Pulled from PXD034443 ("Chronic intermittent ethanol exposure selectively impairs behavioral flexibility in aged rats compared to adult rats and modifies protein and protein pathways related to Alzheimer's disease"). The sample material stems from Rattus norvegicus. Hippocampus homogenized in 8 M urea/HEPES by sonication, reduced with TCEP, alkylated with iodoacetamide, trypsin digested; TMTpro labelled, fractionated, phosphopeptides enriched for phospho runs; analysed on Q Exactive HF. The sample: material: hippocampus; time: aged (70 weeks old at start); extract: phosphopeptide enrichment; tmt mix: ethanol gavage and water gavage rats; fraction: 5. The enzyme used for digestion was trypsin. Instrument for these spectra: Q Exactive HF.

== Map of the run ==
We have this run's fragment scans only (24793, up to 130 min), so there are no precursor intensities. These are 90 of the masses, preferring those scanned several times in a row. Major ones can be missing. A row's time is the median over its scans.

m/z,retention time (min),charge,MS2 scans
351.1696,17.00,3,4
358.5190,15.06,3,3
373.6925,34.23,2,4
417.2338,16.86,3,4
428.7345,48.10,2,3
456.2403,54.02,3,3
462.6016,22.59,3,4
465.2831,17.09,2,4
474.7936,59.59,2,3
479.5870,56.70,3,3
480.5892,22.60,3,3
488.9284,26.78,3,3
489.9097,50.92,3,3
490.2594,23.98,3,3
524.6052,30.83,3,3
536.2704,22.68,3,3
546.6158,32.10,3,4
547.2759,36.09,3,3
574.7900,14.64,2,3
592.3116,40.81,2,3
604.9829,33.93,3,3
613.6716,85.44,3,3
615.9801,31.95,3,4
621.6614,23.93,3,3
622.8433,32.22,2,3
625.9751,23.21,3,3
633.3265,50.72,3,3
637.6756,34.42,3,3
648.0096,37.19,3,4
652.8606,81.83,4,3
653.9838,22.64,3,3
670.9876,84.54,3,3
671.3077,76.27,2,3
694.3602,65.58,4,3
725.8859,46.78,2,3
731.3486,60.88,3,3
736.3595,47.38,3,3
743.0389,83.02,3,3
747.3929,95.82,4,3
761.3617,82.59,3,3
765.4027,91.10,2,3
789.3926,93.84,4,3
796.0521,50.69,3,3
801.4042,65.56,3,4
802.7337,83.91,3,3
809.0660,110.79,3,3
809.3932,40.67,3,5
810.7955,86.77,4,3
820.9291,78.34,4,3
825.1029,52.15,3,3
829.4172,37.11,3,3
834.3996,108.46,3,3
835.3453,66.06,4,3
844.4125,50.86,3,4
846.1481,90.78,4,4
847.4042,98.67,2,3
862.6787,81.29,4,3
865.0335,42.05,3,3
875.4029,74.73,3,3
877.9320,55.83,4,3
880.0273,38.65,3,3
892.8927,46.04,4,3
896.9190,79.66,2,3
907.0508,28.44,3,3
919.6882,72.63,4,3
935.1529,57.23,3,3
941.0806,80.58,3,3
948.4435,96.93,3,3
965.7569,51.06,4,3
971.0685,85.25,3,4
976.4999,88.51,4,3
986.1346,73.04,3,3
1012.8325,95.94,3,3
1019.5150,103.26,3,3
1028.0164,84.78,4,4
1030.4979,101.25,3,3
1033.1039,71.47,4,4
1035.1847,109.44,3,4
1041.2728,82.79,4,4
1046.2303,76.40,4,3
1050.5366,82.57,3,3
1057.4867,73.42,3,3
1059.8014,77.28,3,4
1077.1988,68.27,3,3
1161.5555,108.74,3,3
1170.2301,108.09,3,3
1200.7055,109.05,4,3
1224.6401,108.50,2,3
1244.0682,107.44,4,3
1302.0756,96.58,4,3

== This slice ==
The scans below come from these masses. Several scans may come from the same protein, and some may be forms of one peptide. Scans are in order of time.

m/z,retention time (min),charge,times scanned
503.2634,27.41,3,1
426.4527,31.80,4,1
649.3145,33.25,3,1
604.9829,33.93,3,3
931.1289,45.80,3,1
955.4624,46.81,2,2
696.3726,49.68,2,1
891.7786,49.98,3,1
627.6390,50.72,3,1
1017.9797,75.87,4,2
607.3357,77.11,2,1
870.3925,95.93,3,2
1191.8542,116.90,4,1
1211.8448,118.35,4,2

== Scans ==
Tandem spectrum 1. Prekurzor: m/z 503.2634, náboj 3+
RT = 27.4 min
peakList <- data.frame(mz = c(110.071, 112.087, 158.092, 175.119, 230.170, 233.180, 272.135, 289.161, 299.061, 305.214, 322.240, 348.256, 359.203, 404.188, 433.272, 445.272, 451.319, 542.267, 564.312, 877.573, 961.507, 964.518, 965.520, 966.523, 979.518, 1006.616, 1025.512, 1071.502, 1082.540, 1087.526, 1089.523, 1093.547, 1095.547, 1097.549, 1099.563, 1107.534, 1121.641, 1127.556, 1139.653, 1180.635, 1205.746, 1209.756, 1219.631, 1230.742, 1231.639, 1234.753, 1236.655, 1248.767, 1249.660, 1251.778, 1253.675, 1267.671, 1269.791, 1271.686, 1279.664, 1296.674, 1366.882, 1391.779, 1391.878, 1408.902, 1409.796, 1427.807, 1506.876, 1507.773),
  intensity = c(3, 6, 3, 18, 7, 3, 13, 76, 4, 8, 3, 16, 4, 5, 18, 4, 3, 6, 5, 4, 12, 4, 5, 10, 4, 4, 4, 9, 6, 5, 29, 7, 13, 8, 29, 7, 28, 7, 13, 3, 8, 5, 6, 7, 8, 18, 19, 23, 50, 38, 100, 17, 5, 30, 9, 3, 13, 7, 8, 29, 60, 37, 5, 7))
Likeliest peptide: [TMTpro]-AS[Phospho]K[TMTpro]EDNR
Estimated confidence: very high
Protein: LRP chaperone MESD (Mesd, Q5U2R7)
Peak annotations: y2 = 289.161 | b5-H3PO4 = 1121.641 | y1 = 175.119 | a1 = 348.256 | y2-NH3 = 272.135 | tag ion = 305.214 | prec = 1507.773 | imm(R-NH3) = 112.087 | y3 = 404.188 | b4-H3PO4 = 1006.616 | b3-H3PO4 = 877.573 | b2-H3PO4 = 445.272 | y1-NH3 = 158.092

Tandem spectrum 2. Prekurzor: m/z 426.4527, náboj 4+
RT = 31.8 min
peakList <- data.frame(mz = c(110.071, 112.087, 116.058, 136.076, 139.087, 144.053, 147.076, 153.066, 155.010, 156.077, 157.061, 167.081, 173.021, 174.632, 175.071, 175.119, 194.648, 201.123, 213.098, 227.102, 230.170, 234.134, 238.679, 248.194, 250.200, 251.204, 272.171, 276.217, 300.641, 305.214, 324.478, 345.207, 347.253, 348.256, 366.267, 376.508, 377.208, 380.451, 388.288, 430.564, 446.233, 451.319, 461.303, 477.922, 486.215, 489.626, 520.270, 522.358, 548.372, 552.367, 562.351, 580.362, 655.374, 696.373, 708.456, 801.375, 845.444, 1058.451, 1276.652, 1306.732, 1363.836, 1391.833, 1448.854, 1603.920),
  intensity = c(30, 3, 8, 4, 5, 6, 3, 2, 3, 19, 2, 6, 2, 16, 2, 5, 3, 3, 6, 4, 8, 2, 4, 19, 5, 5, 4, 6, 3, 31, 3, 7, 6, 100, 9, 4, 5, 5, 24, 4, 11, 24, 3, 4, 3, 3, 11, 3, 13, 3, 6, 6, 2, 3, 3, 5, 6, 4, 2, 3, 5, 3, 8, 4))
Likeliest peptide: no reliable match

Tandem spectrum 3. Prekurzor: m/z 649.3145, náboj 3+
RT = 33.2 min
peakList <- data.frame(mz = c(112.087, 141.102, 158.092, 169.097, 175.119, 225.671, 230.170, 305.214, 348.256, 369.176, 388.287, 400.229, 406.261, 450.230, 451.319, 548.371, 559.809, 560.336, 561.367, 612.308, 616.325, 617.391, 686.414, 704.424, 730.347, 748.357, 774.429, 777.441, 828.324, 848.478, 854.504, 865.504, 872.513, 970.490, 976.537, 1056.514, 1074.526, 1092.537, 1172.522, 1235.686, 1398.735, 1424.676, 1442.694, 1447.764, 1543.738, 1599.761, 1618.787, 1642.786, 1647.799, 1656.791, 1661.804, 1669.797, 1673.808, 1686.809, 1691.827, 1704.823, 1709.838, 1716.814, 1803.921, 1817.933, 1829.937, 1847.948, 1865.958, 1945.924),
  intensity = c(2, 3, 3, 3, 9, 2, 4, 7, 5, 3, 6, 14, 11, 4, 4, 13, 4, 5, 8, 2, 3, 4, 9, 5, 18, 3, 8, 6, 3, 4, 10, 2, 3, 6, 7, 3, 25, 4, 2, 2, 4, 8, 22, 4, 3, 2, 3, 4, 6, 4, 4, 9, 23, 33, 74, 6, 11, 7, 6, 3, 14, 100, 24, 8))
Likeliest peptide: [TMTpro]-TPGVDSTRPNS[Phospho]TSSR
Estimated confidence: high
Protein: Activator of transcription and developmental regulator AUTS2 (Auts2, A0A8I5Y6H6)
Peak annotations: y10-H3PO4 = 1074.526 | y14-H3PO4 = 1442.694 | y7-H3PO4 = 730.347 | b1 = 406.261 | y1 = 175.119 | b5 = 774.429 | prec = 1945.924 | tag ion = 305.214 | b3 = 560.336 | y4 = 450.230 | b11-H3PO4 = 1398.735 | b8++ = 559.809 | int. PGVD = 369.176 | y7 = 828.324 | y1-NH3 = 158.092 | imm(R-NH3) = 112.087

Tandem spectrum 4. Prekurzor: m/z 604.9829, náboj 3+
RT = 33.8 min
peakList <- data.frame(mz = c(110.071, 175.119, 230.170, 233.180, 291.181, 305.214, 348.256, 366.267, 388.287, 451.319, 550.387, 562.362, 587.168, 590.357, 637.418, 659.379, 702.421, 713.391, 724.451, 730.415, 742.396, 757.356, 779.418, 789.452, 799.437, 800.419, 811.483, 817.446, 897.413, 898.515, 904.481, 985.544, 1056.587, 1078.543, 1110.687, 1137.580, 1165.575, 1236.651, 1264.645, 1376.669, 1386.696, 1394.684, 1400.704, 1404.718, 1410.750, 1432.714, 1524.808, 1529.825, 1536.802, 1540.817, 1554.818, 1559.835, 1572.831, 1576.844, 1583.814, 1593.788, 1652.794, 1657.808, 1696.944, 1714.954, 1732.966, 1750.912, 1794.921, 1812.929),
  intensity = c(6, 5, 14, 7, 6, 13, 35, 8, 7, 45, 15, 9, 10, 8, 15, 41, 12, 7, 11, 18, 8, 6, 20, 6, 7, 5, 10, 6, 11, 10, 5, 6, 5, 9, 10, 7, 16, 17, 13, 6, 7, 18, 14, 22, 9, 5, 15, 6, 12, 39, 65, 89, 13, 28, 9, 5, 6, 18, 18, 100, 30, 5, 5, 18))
Likeliest peptide: [TMTpro]-RES[Phospho]ASSSSSVK[TMTpro]
Estimated confidence: very high
Protein: DNA methyltransferase 1-associated protein 1 (Dmap1, F7FQE3)
Peak annotations: y1 = 451.319 | b3-H3PO4 = 659.379 | b4-H3PO4 = 730.415 | prec = 1812.929 | b9-H3PO4 = 1165.575 | y3 = 637.418 | y2 = 550.387 | b10-H3PO4 = 1264.645 | tag ion = 305.214 | y4 = 724.451 | b5-H2O = 897.413 | y6 = 898.515 | y5 = 811.483 | b8-H3PO4 = 1078.543 | a2 = 562.362 | b2 = 590.357 | b3 = 757.356 | y7 = 985.544 | b5-H3PO4 = 817.446 | b6-H3PO4 = 904.481 | y8 = 1056.587

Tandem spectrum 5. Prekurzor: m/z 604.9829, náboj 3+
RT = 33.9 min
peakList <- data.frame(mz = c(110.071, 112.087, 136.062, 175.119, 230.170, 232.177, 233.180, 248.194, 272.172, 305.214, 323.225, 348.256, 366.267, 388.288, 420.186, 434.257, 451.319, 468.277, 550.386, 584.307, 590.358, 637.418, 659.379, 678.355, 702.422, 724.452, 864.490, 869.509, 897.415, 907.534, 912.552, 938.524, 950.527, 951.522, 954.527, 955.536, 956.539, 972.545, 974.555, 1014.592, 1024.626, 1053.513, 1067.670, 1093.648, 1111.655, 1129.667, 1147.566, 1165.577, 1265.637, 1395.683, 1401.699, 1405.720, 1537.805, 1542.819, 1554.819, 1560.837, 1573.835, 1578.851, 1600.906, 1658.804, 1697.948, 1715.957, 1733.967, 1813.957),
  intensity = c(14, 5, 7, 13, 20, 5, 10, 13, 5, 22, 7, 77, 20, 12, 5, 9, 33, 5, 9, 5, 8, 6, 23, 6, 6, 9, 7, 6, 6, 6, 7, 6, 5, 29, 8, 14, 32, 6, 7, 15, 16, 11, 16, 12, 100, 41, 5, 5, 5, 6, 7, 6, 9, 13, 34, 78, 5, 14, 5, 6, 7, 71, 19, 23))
Likeliest peptide: [TMTpro]-RES[Phospho]ASSSSSVK[TMTpro]
Estimated confidence: low
Alternatives: [TMTpro]-RESAS[Phospho]SSSSVK[TMTpro], very low; [TMTpro]-RESASSS[Phospho]SSVK[TMTpro], very low; [TMTpro]-RESASS[Phospho]SSSVK[TMTpro], very low
The peaks do not settle the modification site.
Protein: DNA methyltransferase 1-associated protein 1 (Dmap1, F7FQE3)
Peak annotations (top candidate): y1 = 451.319 | b3-H3PO4 = 659.379 | tag ion = 305.214 | y4 = 724.452 | y2 = 550.386 | b2 = 590.358 | y3 = 637.418 | b5-H2O = 897.415 | imm(R-NH3) = 112.087 | b9-H3PO4 = 1165.577

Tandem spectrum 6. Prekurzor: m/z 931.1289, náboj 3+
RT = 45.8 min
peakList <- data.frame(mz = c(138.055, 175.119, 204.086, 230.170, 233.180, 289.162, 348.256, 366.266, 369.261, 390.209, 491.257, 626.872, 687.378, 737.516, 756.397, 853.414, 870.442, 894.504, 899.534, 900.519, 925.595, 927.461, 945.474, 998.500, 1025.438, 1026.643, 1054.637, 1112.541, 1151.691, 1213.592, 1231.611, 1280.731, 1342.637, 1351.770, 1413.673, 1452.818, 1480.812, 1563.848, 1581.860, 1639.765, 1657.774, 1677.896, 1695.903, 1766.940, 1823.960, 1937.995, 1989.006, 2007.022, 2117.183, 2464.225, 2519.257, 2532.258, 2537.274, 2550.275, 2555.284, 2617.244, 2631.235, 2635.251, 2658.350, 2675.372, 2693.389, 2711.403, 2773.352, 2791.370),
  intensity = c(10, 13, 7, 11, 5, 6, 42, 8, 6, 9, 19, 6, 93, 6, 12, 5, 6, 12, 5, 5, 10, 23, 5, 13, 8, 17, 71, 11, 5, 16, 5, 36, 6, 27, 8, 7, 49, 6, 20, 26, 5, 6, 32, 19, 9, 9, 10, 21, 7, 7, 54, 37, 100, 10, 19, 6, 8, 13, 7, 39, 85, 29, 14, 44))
Likeliest peptide: [TMTpro]-K[TMTpro]TSEPEAETNAGNS[Phospho]PVTTNR
Estimated confidence: very high
Protein: Erbin (Erbin, A0A8I6AE43)
Peak annotations: y6 = 687.378 | b4 = 1054.637 | b8 = 1480.812 | prec = 2791.370 | b6 = 1280.731 | b10 = 1695.903 | b7 = 1351.770 | y16-H3PO4 = 1639.765 | y9-H3PO4 = 927.461 | b14-H3PO4 = 2007.022 | b9 = 1581.860 | y4 = 491.257 | b11 = 1766.940 | a4 = 1026.643 | y12-H3PO4 = 1213.592 | y10-H3PO4 = 998.500 | y1 = 175.119 | y7-H3PO4 = 756.397 | y11-H3PO4 = 1112.541 | b3 = 925.595 | y3 = 390.209 | b13 = 1937.995 | b12 = 1823.960 | y9 = 1025.438 | y14-H3PO4 = 1413.673 | a8 = 1452.818 | b19 = 2617.244 | y2 = 289.162 | y13-H3PO4 = 1342.637 | b1 = 737.516 | y8-H3PO4 = 870.442 | b9-H2O = 1563.848 | b10-H2O = 1677.896 | b1++ = 369.261 | b5 = 1151.691

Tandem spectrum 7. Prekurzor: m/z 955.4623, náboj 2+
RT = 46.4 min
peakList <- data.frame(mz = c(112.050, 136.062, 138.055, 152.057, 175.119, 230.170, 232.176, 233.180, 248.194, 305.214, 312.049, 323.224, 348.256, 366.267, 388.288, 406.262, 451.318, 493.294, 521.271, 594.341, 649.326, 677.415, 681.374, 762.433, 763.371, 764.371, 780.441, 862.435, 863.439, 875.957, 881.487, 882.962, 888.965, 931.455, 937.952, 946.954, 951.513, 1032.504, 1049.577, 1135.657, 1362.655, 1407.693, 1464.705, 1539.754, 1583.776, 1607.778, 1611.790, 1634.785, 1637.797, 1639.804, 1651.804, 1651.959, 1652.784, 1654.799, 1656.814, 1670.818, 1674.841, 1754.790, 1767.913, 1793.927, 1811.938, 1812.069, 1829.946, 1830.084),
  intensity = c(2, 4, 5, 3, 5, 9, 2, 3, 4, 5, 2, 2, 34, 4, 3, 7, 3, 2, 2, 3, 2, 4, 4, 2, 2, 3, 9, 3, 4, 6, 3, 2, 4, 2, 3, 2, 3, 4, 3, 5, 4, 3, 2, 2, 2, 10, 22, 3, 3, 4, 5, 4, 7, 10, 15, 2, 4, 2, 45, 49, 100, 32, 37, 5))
Likeliest peptide: [TMTpro]-TSTSVTS[Phospho]VNQASTSR
Estimated confidence: high
Protein: Gamma-aminobutyric acid type B receptor subunit 2 (Gabbr2, O88871)
Peak annotations: b5 = 780.441 | b1 = 406.262 | tag ion = 305.214 | y1 = 175.119 | y10-H3PO4 = 1032.504 | b4 = 681.374 | y8 = 862.435 | b8-H3PO4 = 1049.577 | b3 = 594.341 | b6 = 881.487 | prec-NH3++ = 946.954 | y5 = 521.271 | b2 = 493.294 | y9-H3PO4 = 931.455 | y6 = 649.326 | y7 = 763.371 | b5-H2O = 762.433

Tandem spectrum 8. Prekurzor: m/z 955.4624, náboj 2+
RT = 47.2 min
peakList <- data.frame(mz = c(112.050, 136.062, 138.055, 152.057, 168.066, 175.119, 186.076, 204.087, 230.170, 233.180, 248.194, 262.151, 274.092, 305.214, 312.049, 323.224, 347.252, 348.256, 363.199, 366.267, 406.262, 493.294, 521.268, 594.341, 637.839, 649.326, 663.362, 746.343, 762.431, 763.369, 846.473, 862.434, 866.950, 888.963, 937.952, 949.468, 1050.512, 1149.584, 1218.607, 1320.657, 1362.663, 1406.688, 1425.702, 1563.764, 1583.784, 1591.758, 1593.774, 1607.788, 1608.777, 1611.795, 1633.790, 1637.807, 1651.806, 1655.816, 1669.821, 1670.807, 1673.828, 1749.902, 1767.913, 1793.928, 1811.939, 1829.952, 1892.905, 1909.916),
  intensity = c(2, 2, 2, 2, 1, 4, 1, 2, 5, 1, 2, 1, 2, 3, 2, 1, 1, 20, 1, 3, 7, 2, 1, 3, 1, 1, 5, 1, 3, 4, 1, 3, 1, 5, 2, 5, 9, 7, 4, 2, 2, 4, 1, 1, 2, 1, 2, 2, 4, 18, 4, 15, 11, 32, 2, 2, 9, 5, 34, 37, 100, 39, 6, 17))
The same precursor as scan 7. A modification may sit on another residue here, which would move the fragments between the two sites. The peaks in common include that scan's b1, b2, b3, y1, y5, y6, y7 and y8.
Likeliest peptide: [TMTpro]-TSTS[Phospho]VTSVNQASTSR
Estimated confidence: very high
Protein: Gamma-aminobutyric acid type B receptor subunit 2 (Gabbr2, O88871)
Peak annotations: prec = 1909.916 | y10 = 1050.512 | b1 = 406.262 | y11 = 1149.584 | y9 = 949.468 | b4-H3PO4 = 663.362 | y14-H3PO4 = 1406.688 | y12-H3PO4 = 1218.607 | y1 = 175.119 | y7 = 763.369 | b5-H3PO4 = 762.431 | y8 = 862.434 | tag ion = 305.214 | b3 = 594.341 | b2 = 493.294 | y7-NH3 = 746.343 | y5 = 521.268 | y6 = 649.326 | y3 = 363.199 | y2 = 262.151

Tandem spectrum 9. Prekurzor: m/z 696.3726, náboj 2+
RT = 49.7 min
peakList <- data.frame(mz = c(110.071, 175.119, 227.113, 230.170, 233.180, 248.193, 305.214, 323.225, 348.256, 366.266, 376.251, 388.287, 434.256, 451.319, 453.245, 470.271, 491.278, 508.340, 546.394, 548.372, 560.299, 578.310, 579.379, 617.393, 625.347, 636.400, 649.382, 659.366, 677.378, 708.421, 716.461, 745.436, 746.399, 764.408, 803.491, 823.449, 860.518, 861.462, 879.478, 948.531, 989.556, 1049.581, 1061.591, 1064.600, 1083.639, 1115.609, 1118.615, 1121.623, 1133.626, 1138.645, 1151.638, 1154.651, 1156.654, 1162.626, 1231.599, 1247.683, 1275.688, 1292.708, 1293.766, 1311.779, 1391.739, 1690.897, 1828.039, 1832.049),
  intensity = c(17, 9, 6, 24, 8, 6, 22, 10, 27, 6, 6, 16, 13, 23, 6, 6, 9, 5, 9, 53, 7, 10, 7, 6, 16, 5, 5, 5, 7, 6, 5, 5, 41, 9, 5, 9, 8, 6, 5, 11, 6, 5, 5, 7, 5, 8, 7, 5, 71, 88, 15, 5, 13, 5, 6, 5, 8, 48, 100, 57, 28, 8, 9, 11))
Likeliest peptide: [TMTpro]-EGSVS[Phospho]PK[TMTpro]
Estimated confidence: high
Protein: Thioredoxin-related transmembrane protein 4 (Tmx4, G3V912)
Peak annotations: y2 = 548.372 | b5-H3PO4 = 746.399 | prec = 1391.739 | y1 = 451.319 | tag ion = 305.214 | b1 = 434.256 | b3 = 578.310 | b2 = 491.278 | y6-H3PO4 = 860.518 | b3-H2O = 560.299 | b4 = 677.378 | y3-H3PO4 = 617.393 | a4 = 649.382 | b4-H2O = 659.366 | y4-H3PO4 = 716.461 | y5-H3PO4 = 803.491

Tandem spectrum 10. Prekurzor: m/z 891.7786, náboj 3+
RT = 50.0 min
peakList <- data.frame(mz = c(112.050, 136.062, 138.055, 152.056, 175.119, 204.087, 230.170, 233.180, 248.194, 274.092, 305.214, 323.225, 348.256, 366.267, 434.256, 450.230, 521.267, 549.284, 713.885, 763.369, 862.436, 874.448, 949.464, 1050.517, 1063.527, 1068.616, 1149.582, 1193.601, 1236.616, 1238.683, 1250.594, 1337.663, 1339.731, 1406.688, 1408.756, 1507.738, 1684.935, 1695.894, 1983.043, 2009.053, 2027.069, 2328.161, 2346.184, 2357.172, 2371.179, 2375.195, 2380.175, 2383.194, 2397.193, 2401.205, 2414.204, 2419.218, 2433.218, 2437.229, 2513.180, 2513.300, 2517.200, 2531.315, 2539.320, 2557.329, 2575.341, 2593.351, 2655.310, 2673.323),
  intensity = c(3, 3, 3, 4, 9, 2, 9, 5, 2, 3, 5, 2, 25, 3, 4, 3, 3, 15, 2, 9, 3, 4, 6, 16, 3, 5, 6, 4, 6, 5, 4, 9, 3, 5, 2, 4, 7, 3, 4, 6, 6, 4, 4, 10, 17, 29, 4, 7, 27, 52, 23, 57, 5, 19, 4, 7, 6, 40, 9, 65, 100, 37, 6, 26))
Relative to scan 8, the neutral mass is about 763.40 Da heavier. Shared peaks include that scan's y1, y5, y7, y8, y9, y10 and y11.
Likeliest peptide: [TMTpro]-EDSK[TMTpro]TS[Phospho]TSVTSVNQASTSR
Estimated confidence: moderate
Alternatives: [TMTpro]-EDSK[TMTpro]T[Phospho]STSVTSVNQASTSR, very low
The peaks do not settle the modification site.
Protein: Gamma-aminobutyric acid type B receptor subunit 2 (Gabbr2, O88871)
Peak annotations (top candidate): prec = 2673.323 | y10 = 1050.517 | b2 = 549.284 | y7 = 763.369 | y1 = 175.119 | y13 = 1337.663 | y11 = 1149.582 | y12 = 1236.616 | y17-H3PO4 = 2027.069 | y9 = 949.464 | b6-H3PO4 = 1238.683 | y14-H3PO4 = 1406.688 | b4 = 1068.616 | tag ion = 305.214 | b1 = 434.256 | y8 = 862.436 | y4 = 450.230 | y5 = 521.267 | b7-H3PO4 = 1339.731 | b8-H3PO4++ = 713.885

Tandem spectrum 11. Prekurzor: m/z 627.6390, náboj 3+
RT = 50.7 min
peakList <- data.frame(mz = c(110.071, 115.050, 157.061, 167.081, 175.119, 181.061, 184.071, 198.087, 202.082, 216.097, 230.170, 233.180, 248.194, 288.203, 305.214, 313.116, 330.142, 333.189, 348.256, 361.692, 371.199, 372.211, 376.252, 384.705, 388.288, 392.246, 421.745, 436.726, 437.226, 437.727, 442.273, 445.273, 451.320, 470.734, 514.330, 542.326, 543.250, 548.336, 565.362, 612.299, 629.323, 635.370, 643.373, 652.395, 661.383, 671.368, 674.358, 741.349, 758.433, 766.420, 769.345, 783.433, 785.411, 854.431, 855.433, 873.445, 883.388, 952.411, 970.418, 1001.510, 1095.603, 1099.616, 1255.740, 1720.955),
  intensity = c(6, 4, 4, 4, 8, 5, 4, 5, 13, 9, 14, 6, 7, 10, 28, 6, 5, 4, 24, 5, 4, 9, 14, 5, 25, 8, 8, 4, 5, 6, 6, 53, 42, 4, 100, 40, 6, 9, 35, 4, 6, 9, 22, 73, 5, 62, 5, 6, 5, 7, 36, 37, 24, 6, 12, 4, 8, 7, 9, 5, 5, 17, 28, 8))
Likeliest peptide: [TMTpro]-AS[Phospho]PENSQMSNK[TMTpro]
Estimated confidence: very high
Protein: Large subunit GTPase 1 homolog (Lsg1, Q5BJT6)
Peak annotations: y3 = 652.395 | b4-H3PO4 = 671.368 | b2-H3PO4 = 445.273 | y1 = 451.320 | b3-H3PO4 = 542.326 | y4 = 783.433 | b4 = 769.345 | y2 = 565.362 | tag ion = 305.214 | b5-H3PO4 = 785.411 | a1 = 348.256 | b1 = 376.252 | int. NS = 202.082 | y2-NH3 = 548.336 | y3-NH3 = 635.370 | int. SQ = 216.097 | b6 = 970.418 | b5 = 883.388 | b6-H2O = 952.411 | b2 = 543.250 | a4 = 741.349 | int. NSQ = 330.142 | int. SQ-H2O = 198.087 | int. NS-H2O = 184.071

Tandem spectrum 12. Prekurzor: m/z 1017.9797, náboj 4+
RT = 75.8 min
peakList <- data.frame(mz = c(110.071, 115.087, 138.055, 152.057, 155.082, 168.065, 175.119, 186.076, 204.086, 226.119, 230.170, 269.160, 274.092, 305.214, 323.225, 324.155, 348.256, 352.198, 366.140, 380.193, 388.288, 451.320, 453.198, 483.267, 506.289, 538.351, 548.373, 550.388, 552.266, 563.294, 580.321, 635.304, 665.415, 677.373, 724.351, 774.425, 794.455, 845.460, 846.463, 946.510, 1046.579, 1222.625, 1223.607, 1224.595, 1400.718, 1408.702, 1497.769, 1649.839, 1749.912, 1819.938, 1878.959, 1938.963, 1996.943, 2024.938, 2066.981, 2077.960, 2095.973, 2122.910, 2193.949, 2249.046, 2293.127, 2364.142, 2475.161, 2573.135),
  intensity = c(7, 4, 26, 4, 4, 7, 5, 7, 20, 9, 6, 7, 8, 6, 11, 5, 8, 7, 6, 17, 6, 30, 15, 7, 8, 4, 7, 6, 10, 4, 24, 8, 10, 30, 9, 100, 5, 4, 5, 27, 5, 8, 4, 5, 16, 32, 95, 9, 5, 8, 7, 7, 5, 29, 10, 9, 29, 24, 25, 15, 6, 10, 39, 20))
Likeliest peptide: [TMTpro]-SNPQHRES[Phospho]WPGMGSGEAPGPQPPEEVTAPPPPPNR
Estimated confidence: low
Alternatives: [TMTpro]-SNPQHRESWPGMGS[Phospho]GEAPGPQPPEEVTAPPPPPNR, very low
The peaks do not settle the modification site.
Protein: Kinesin-like protein KIF1C (Kif1c, O35787)
Peak annotations (top candidate): y7 = 774.425 | y14 = 1497.769 | b9-H3PO4 = 1408.702 | y6 = 677.373 | y9 = 946.510 | y5 = 580.321 | int. PGPQ = 380.193 | y13 = 1400.718 | b19-H3PO4 = 2249.046 | int. PPEE = 453.198 | int. PPEEV = 552.266 | int. PQ = 226.119 | b8-H3PO4 = 1222.625 | b2 = 506.289 | imm(H) = 110.071 | y4 = 483.267 | tag ion = 305.214 | int. PPE = 324.155 | y1 = 175.119 | int. PG = 155.082 | y5-NH3 = 563.294 | y8 = 845.460

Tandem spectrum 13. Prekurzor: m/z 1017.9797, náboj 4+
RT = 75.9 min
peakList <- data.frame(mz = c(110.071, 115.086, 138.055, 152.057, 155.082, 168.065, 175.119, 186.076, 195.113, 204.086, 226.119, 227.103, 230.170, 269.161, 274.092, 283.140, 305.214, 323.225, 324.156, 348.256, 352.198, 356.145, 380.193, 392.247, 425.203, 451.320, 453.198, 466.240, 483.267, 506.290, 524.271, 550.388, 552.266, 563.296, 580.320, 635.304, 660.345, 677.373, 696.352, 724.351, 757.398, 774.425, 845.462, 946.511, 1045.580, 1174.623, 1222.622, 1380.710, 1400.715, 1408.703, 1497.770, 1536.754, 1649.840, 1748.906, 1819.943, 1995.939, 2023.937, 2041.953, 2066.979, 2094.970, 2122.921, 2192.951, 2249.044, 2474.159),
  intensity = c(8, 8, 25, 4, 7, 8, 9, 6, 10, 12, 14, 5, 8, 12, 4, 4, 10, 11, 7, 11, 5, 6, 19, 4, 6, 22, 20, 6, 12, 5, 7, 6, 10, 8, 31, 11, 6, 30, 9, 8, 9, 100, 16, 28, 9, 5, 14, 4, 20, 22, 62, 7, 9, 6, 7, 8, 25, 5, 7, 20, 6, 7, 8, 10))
Likeliest peptide: [TMTpro]-SNPQHRES[Phospho]WPGMGSGEAPGPQPPEEVTAPPPPPNR
Estimated confidence: moderate
Alternatives: [TMTpro]-SNPQHRESWPGMGS[Phospho]GEAPGPQPPEEVTAPPPPPNR, very low
The peaks do not settle the modification site.
Protein: Kinesin-like protein KIF1C (Kif1c, O35787)
Peak annotations (top candidate): y7 = 774.425 | y14 = 1497.770 | y5 = 580.320 | y6 = 677.373 | y9 = 946.511 | b16-H3PO4 = 2023.937 | b9-H3PO4 = 1408.703 | b17-H3PO4 = 2094.970 | y13 = 1400.715 | int. PPEE = 453.198 | int. PGPQ = 380.193 | y8 = 845.462 | b8-H3PO4 = 1222.622 | int. PQ = 226.119 | y4 = 483.267 | int. PPEEV = 552.266 | tag ion = 305.214 | int. PP = 195.113 | b21-H3PO4 = 2474.159 | y10 = 1045.580 | y1 = 175.119 | y7-NH3 = 757.398 | y5-NH3 = 563.296 | b19-H3PO4 = 2249.044 | imm(H) = 110.071 | int. PG = 155.082 | b17 = 2192.951 | int. PPE = 324.156 | y6-NH3 = 660.345 | y4-NH3 = 466.240 | int. PEE = 356.145 | y11 = 1174.623 | b2 = 506.290 | int. PE = 227.103 | b1 = 392.247 | int. GPQ = 283.140

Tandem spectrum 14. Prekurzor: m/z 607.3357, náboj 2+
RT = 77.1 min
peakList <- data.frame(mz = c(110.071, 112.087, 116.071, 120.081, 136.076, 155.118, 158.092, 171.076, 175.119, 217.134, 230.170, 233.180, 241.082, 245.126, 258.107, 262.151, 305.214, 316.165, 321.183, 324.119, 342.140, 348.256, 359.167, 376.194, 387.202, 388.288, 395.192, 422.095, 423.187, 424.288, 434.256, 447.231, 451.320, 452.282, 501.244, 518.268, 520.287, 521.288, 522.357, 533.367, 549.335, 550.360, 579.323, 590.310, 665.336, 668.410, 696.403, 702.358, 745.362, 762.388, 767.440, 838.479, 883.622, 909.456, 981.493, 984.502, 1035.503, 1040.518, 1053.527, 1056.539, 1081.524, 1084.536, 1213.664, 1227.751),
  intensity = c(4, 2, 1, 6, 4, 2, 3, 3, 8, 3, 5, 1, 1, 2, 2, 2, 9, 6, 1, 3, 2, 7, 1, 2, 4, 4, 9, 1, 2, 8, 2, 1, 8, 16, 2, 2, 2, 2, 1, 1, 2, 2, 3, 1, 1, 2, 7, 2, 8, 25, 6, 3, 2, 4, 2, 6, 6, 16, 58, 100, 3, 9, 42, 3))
Likeliest peptide: [TMTpro]-FPFAANSR
Estimated confidence: very high
Protein: Dihydrolipoyl dehydrogenase, mitochondrial (Dld, Q6P6R2)
Peak annotations: prec = 1213.664 | y7 = 762.388 | b1 = 452.282 | tag ion = 305.214 | y7-NH3 = 745.362 | a1 = 424.288 | y1 = 175.119 | b3 = 696.403 | int. PFA = 316.165 | imm(F) = 120.081 | b4 = 767.440 | int. PFAA = 387.202 | b5 = 838.479 | y1-NH3 = 158.092 | y2-NH3 = 245.126 | y5-NH3 = 501.244 | a3 = 668.410 | imm(R-NH3) = 112.087 | b2 = 549.335 | y2 = 262.151 | y5 = 518.268 | y3 = 376.194 | y3-NH3 = 359.167 | y4 = 447.231 | y6 = 665.336

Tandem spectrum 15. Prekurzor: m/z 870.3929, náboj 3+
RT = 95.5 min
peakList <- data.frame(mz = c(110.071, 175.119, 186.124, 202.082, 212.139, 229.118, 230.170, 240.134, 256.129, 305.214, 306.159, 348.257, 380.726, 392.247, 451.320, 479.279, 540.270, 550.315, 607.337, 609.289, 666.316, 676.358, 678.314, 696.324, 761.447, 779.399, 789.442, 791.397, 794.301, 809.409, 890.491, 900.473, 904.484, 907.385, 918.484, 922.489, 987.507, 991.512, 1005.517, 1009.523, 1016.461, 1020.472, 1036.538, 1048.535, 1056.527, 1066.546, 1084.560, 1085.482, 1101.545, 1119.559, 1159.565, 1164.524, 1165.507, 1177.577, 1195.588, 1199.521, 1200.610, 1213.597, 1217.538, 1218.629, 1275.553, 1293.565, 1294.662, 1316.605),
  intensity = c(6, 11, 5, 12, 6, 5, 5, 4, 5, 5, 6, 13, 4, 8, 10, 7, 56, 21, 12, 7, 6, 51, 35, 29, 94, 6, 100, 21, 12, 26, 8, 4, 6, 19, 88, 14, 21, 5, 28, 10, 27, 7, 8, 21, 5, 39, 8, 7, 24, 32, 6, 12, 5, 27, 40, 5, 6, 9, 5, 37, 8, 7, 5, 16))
Likeliest peptide: [TMTpro]-SSAGS[Phospho]LESNVEGSIISS[Phospho]PHMR
Estimated confidence: very high
Protein: IQ motif and Sec7 domain ArfGEF 1 (Iqsec1, A0ABK0M7V6)
Peak annotations: b6-H3PO4 = 789.442 | b7-H3PO4 = 918.484 | y4 = 540.270 | b5-H3PO4 = 676.358 | y11-H3PO4 = 1195.588 | y10-H3PO4 = 1066.546 | b10-H3PO4 = 1218.629 | b9-H3PO4 = 1119.559 | y6-H3PO4 = 696.324 | b8-H3PO4 = 1005.517 | b7 = 1016.461 | y7-H3PO4 = 809.409 | b3 = 550.315 | y7 = 907.385 | b10 = 1316.605 | y8-H3PO4 = 922.489 | int. SN = 202.082 | b4 = 607.337 | y10 = 1164.524 | y6 = 794.301 | y1 = 175.119 | y9-H3PO4 = 1009.523 | b1 = 392.247 | y11-H2O = 1275.553 | b2 = 479.279 | y11 = 1293.565 | y8 = 1020.472 | y5-H3PO4 = 609.289 | b8-H2O = 1085.482 | y2 = 306.159 | imm(H) = 110.071 | int. VE = 229.118 | tag ion = 305.214 | b9-H2O = 1199.521 | y12-H3PO4 = 1294.662 | b9 = 1217.538

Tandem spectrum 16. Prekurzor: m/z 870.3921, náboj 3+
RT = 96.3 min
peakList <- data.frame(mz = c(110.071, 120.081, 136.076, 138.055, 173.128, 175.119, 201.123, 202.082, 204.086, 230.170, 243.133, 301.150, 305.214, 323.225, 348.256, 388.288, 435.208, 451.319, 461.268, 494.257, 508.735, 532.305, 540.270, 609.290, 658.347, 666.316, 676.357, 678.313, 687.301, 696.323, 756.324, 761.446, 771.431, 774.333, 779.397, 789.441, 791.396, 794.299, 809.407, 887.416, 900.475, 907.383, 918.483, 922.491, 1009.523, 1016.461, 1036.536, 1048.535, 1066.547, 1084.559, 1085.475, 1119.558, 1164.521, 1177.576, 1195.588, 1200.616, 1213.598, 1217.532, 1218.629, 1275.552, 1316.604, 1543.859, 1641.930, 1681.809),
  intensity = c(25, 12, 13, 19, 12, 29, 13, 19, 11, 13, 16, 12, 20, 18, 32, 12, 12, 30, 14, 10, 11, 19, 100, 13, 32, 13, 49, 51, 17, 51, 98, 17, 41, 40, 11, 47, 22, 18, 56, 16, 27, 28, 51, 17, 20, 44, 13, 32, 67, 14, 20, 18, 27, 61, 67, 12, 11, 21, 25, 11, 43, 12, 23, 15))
Same precursor as scan 15. A modification may sit on another residue here, which would move the fragments between the two sites. Recurring here: scan 15's b7, b9, b10, y1, y4, y6, y7 and y10.
Likeliest peptide: [TMTpro]-S[Phospho]SAGSLESNVEGSIISS[Phospho]PHMR
Estimated confidence: low
Alternatives: [TMTpro]-SS[Phospho]AGSLESNVEGSIISS[Phospho]PHMR, very low
The peaks do not settle the modification site.
Protein: IQ motif and Sec7 domain ArfGEF 1 (Iqsec1, A0ABK0M7V6)
Peak annotations (top candidate): y4 = 540.270 | b5-H2O = 756.324 | y10-H3PO4 = 1066.547 | y11-H3PO4 = 1195.588 | y7-H3PO4 = 809.407 | y6-H3PO4 = 696.323 | b7-H3PO4 = 918.483 | b5-H3PO4 = 676.357 | b6-H3PO4 = 789.441 | b7 = 1016.461 | b10 = 1316.604 | b5 = 774.333 | y1 = 175.119 | y7 = 907.383 | y10 = 1164.521 | b10-H3PO4 = 1218.629 | imm(H) = 110.071 | b9 = 1217.532 | tag ion = 305.214 | b8-H2O = 1085.475 | y9-H3PO4 = 1009.523 | int. SN = 202.082 | b3-H3PO4 = 532.305 | y6 = 794.299 | b9-H3PO4 = 1119.558 | b4 = 687.301 | y8-H3PO4 = 922.491 | b6 = 887.416 | int. LE = 243.133 | b2-H3PO4 = 461.268 | int. SL = 201.123 | y5-H3PO4 = 609.290 | int. SNV = 301.150 | int. SL-CO = 173.128 | y11-H2O = 1275.552

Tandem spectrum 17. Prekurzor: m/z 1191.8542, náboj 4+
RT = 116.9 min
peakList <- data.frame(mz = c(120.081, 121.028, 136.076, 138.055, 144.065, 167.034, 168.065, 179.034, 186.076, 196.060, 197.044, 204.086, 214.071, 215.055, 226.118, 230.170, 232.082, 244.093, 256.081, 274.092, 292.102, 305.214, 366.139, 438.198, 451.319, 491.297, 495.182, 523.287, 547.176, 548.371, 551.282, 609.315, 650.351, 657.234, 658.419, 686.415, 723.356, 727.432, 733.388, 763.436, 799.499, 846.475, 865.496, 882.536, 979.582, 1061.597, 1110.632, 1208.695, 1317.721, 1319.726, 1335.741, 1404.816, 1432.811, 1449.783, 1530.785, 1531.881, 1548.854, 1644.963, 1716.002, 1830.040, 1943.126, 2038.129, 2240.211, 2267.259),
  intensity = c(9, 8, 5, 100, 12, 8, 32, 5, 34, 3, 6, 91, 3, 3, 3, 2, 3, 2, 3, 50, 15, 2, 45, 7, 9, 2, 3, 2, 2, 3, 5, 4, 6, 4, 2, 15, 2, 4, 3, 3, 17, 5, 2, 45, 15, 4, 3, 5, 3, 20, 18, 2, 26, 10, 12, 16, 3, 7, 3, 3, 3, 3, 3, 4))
Likeliest peptide: [TMTpro]-GQPVLT[Phospho]PPDQLVIANIDQSDFEGFSYVNPQFVHPILQSAV
Estimated confidence: high
Protein: Protein kinase C alpha type (Prkca, P05696)
Peak annotations: b6-H3PO4 = 882.536 | b11-H3PO4 = 1432.811 | b10-H3PO4 = 1319.726 | y12 = 1335.741 | b5 = 799.499 | b12-H3PO4 = 1531.881 | b4 = 686.415 | b7-H3PO4 = 979.582 | b11 = 1530.785 | y13 = 1449.783 | imm(F) = 120.081 | b13-H3PO4 = 1644.963 | int. PPDQ = 438.198 | int. PPDQLV = 650.351 | y8-H2O = 846.475 | int. PPDQL = 551.282 | imm(Y) = 136.076 | int. PQFVH = 609.315 | y7 = 727.432 | y10 = 1110.632 | b14-H3PO4 = 1716.002 | b15-H3PO4 = 1830.040 | b16-H3PO4 = 1943.126 | y12-H2O = 1317.721 | y14 = 1548.854 | a4 = 658.419 | tag ion = 305.214

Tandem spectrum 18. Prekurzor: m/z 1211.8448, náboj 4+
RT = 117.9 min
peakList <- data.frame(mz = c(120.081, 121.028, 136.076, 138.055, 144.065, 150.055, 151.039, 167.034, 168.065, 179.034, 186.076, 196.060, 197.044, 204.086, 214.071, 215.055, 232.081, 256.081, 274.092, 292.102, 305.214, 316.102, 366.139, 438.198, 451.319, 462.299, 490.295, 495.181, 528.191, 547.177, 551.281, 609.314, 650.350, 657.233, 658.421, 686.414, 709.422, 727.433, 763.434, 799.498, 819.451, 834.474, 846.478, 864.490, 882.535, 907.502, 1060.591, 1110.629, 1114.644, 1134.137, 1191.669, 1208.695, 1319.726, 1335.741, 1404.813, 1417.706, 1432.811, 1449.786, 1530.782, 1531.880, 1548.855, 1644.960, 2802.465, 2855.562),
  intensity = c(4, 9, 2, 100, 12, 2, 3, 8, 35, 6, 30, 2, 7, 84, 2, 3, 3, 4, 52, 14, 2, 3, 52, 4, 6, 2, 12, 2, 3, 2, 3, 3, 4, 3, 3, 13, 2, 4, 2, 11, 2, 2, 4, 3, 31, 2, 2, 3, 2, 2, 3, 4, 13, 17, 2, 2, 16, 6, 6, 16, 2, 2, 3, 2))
Likeliest peptide: [TMTpro]-GQPVLT[Phospho]PPDQLVIANIDQS[Phospho]DFEGFSYVNPQFVHPILQSAV
Estimated confidence: very low
Alternatives: [TMTpro]-GQPVLT[Phospho]PPDQLVIANIDQSDFEGFS[Phospho]YVNPQFVHPILQSAV, very low; [TMTpro]-GQPVLT[Phospho]PPDQLVIANIDQSDFEGFSY[Phospho]VNPQFVHPILQSAV, very low
The peaks do not settle the modification site.
Protein: Protein kinase C alpha type (Prkca, P05696)
Peak annotations (top candidate): b6-H3PO4 = 882.535 | y12 = 1335.741 | b11-H3PO4 = 1432.811 | b12-H3PO4 = 1531.880 | b10-H3PO4 = 1319.726 | b4 = 686.414 | b2 = 490.295 | b5 = 799.498 | y13 = 1449.786 | b11 = 1530.782 | int. PPDQLV = 650.350 | imm(F) = 120.081 | y8-H2O = 846.478 | y7 = 727.433 | int. PPDQ = 438.198 | int. PPDQL = 551.281 | b9-H3PO4 = 1191.669 | y8 = 864.490 | int. PQFVH = 609.314 | a4 = 658.421 | y10 = 1110.629 | b13-H3PO4 = 1644.960 | imm(Y) = 136.076 | y14 = 1548.855 | tag ion = 305.214 | b10 = 1417.706 | a2 = 462.299 | y7-H2O = 709.422

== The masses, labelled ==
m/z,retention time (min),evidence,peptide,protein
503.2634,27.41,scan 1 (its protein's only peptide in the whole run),[TMTpro]-AS[Phospho]K[TMTpro]EDNR,Mesd (rests on one peptide)
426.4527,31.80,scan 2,unknown,-
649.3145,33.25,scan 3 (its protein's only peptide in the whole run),[TMTpro]-TPGVDSTRPNS[Phospho]TSSR,Auts2 (rests on one peptide)
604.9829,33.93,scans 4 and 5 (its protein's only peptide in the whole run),[TMTpro]-RES[Phospho]ASSSSSVK[TMTpro],Dmap1 (rests on one peptide)
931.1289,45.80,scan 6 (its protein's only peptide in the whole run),[TMTpro]-K[TMTpro]TSEPEAETNAGNS[Phospho]PVTTNR,Erbin (rests on one peptide)
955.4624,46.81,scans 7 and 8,[TMTpro]-TSTS[Phospho]VTSVNQASTSR,Gabbr2
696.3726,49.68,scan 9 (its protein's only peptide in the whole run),[TMTpro]-EGSVS[Phospho]PK[TMTpro],Tmx4 (rests on one peptide)
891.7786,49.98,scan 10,[TMTpro]-EDSK[TMTpro]TS[Phospho]TSVTSVNQASTSR (site uncertain),Gabbr2
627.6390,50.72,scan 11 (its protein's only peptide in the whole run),[TMTpro]-AS[Phospho]PENSQMSNK[TMTpro],Lsg1 (rests on one peptide)
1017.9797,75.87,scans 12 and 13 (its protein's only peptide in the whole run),[TMTpro]-SNPQHRES[Phospho]WPGMGSGEAPGPQPPEEVTAPPPPPNR (site uncertain),Kif1c (rests on one peptide)
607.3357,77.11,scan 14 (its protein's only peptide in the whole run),[TMTpro]-FPFAANSR,Dld (rests on one peptide)
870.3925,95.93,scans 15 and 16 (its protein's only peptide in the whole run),[TMTpro]-SSAGS[Phospho]LESNVEGSIISS[Phospho]PHMR,Iqsec1 (rests on one peptide)
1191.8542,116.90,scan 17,[TMTpro]-GQPVLT[Phospho]PPDQLVIANIDQSDFEGFSYVNPQFVHPILQSAV,Prkca
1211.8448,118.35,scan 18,[TMTpro]-GQPVLT[Phospho]PPDQLVIANIDQS[Phospho]DFEGFSYVNPQFVHPILQSAV (site uncertain),Prkca

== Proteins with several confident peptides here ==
- Scans 7, 8 and 10: 2 peptides of Gamma-aminobutyric acid type B receptor subunit 2 (Gabbr2, O88871). These scans cover residues 768-786 of its 940 residues.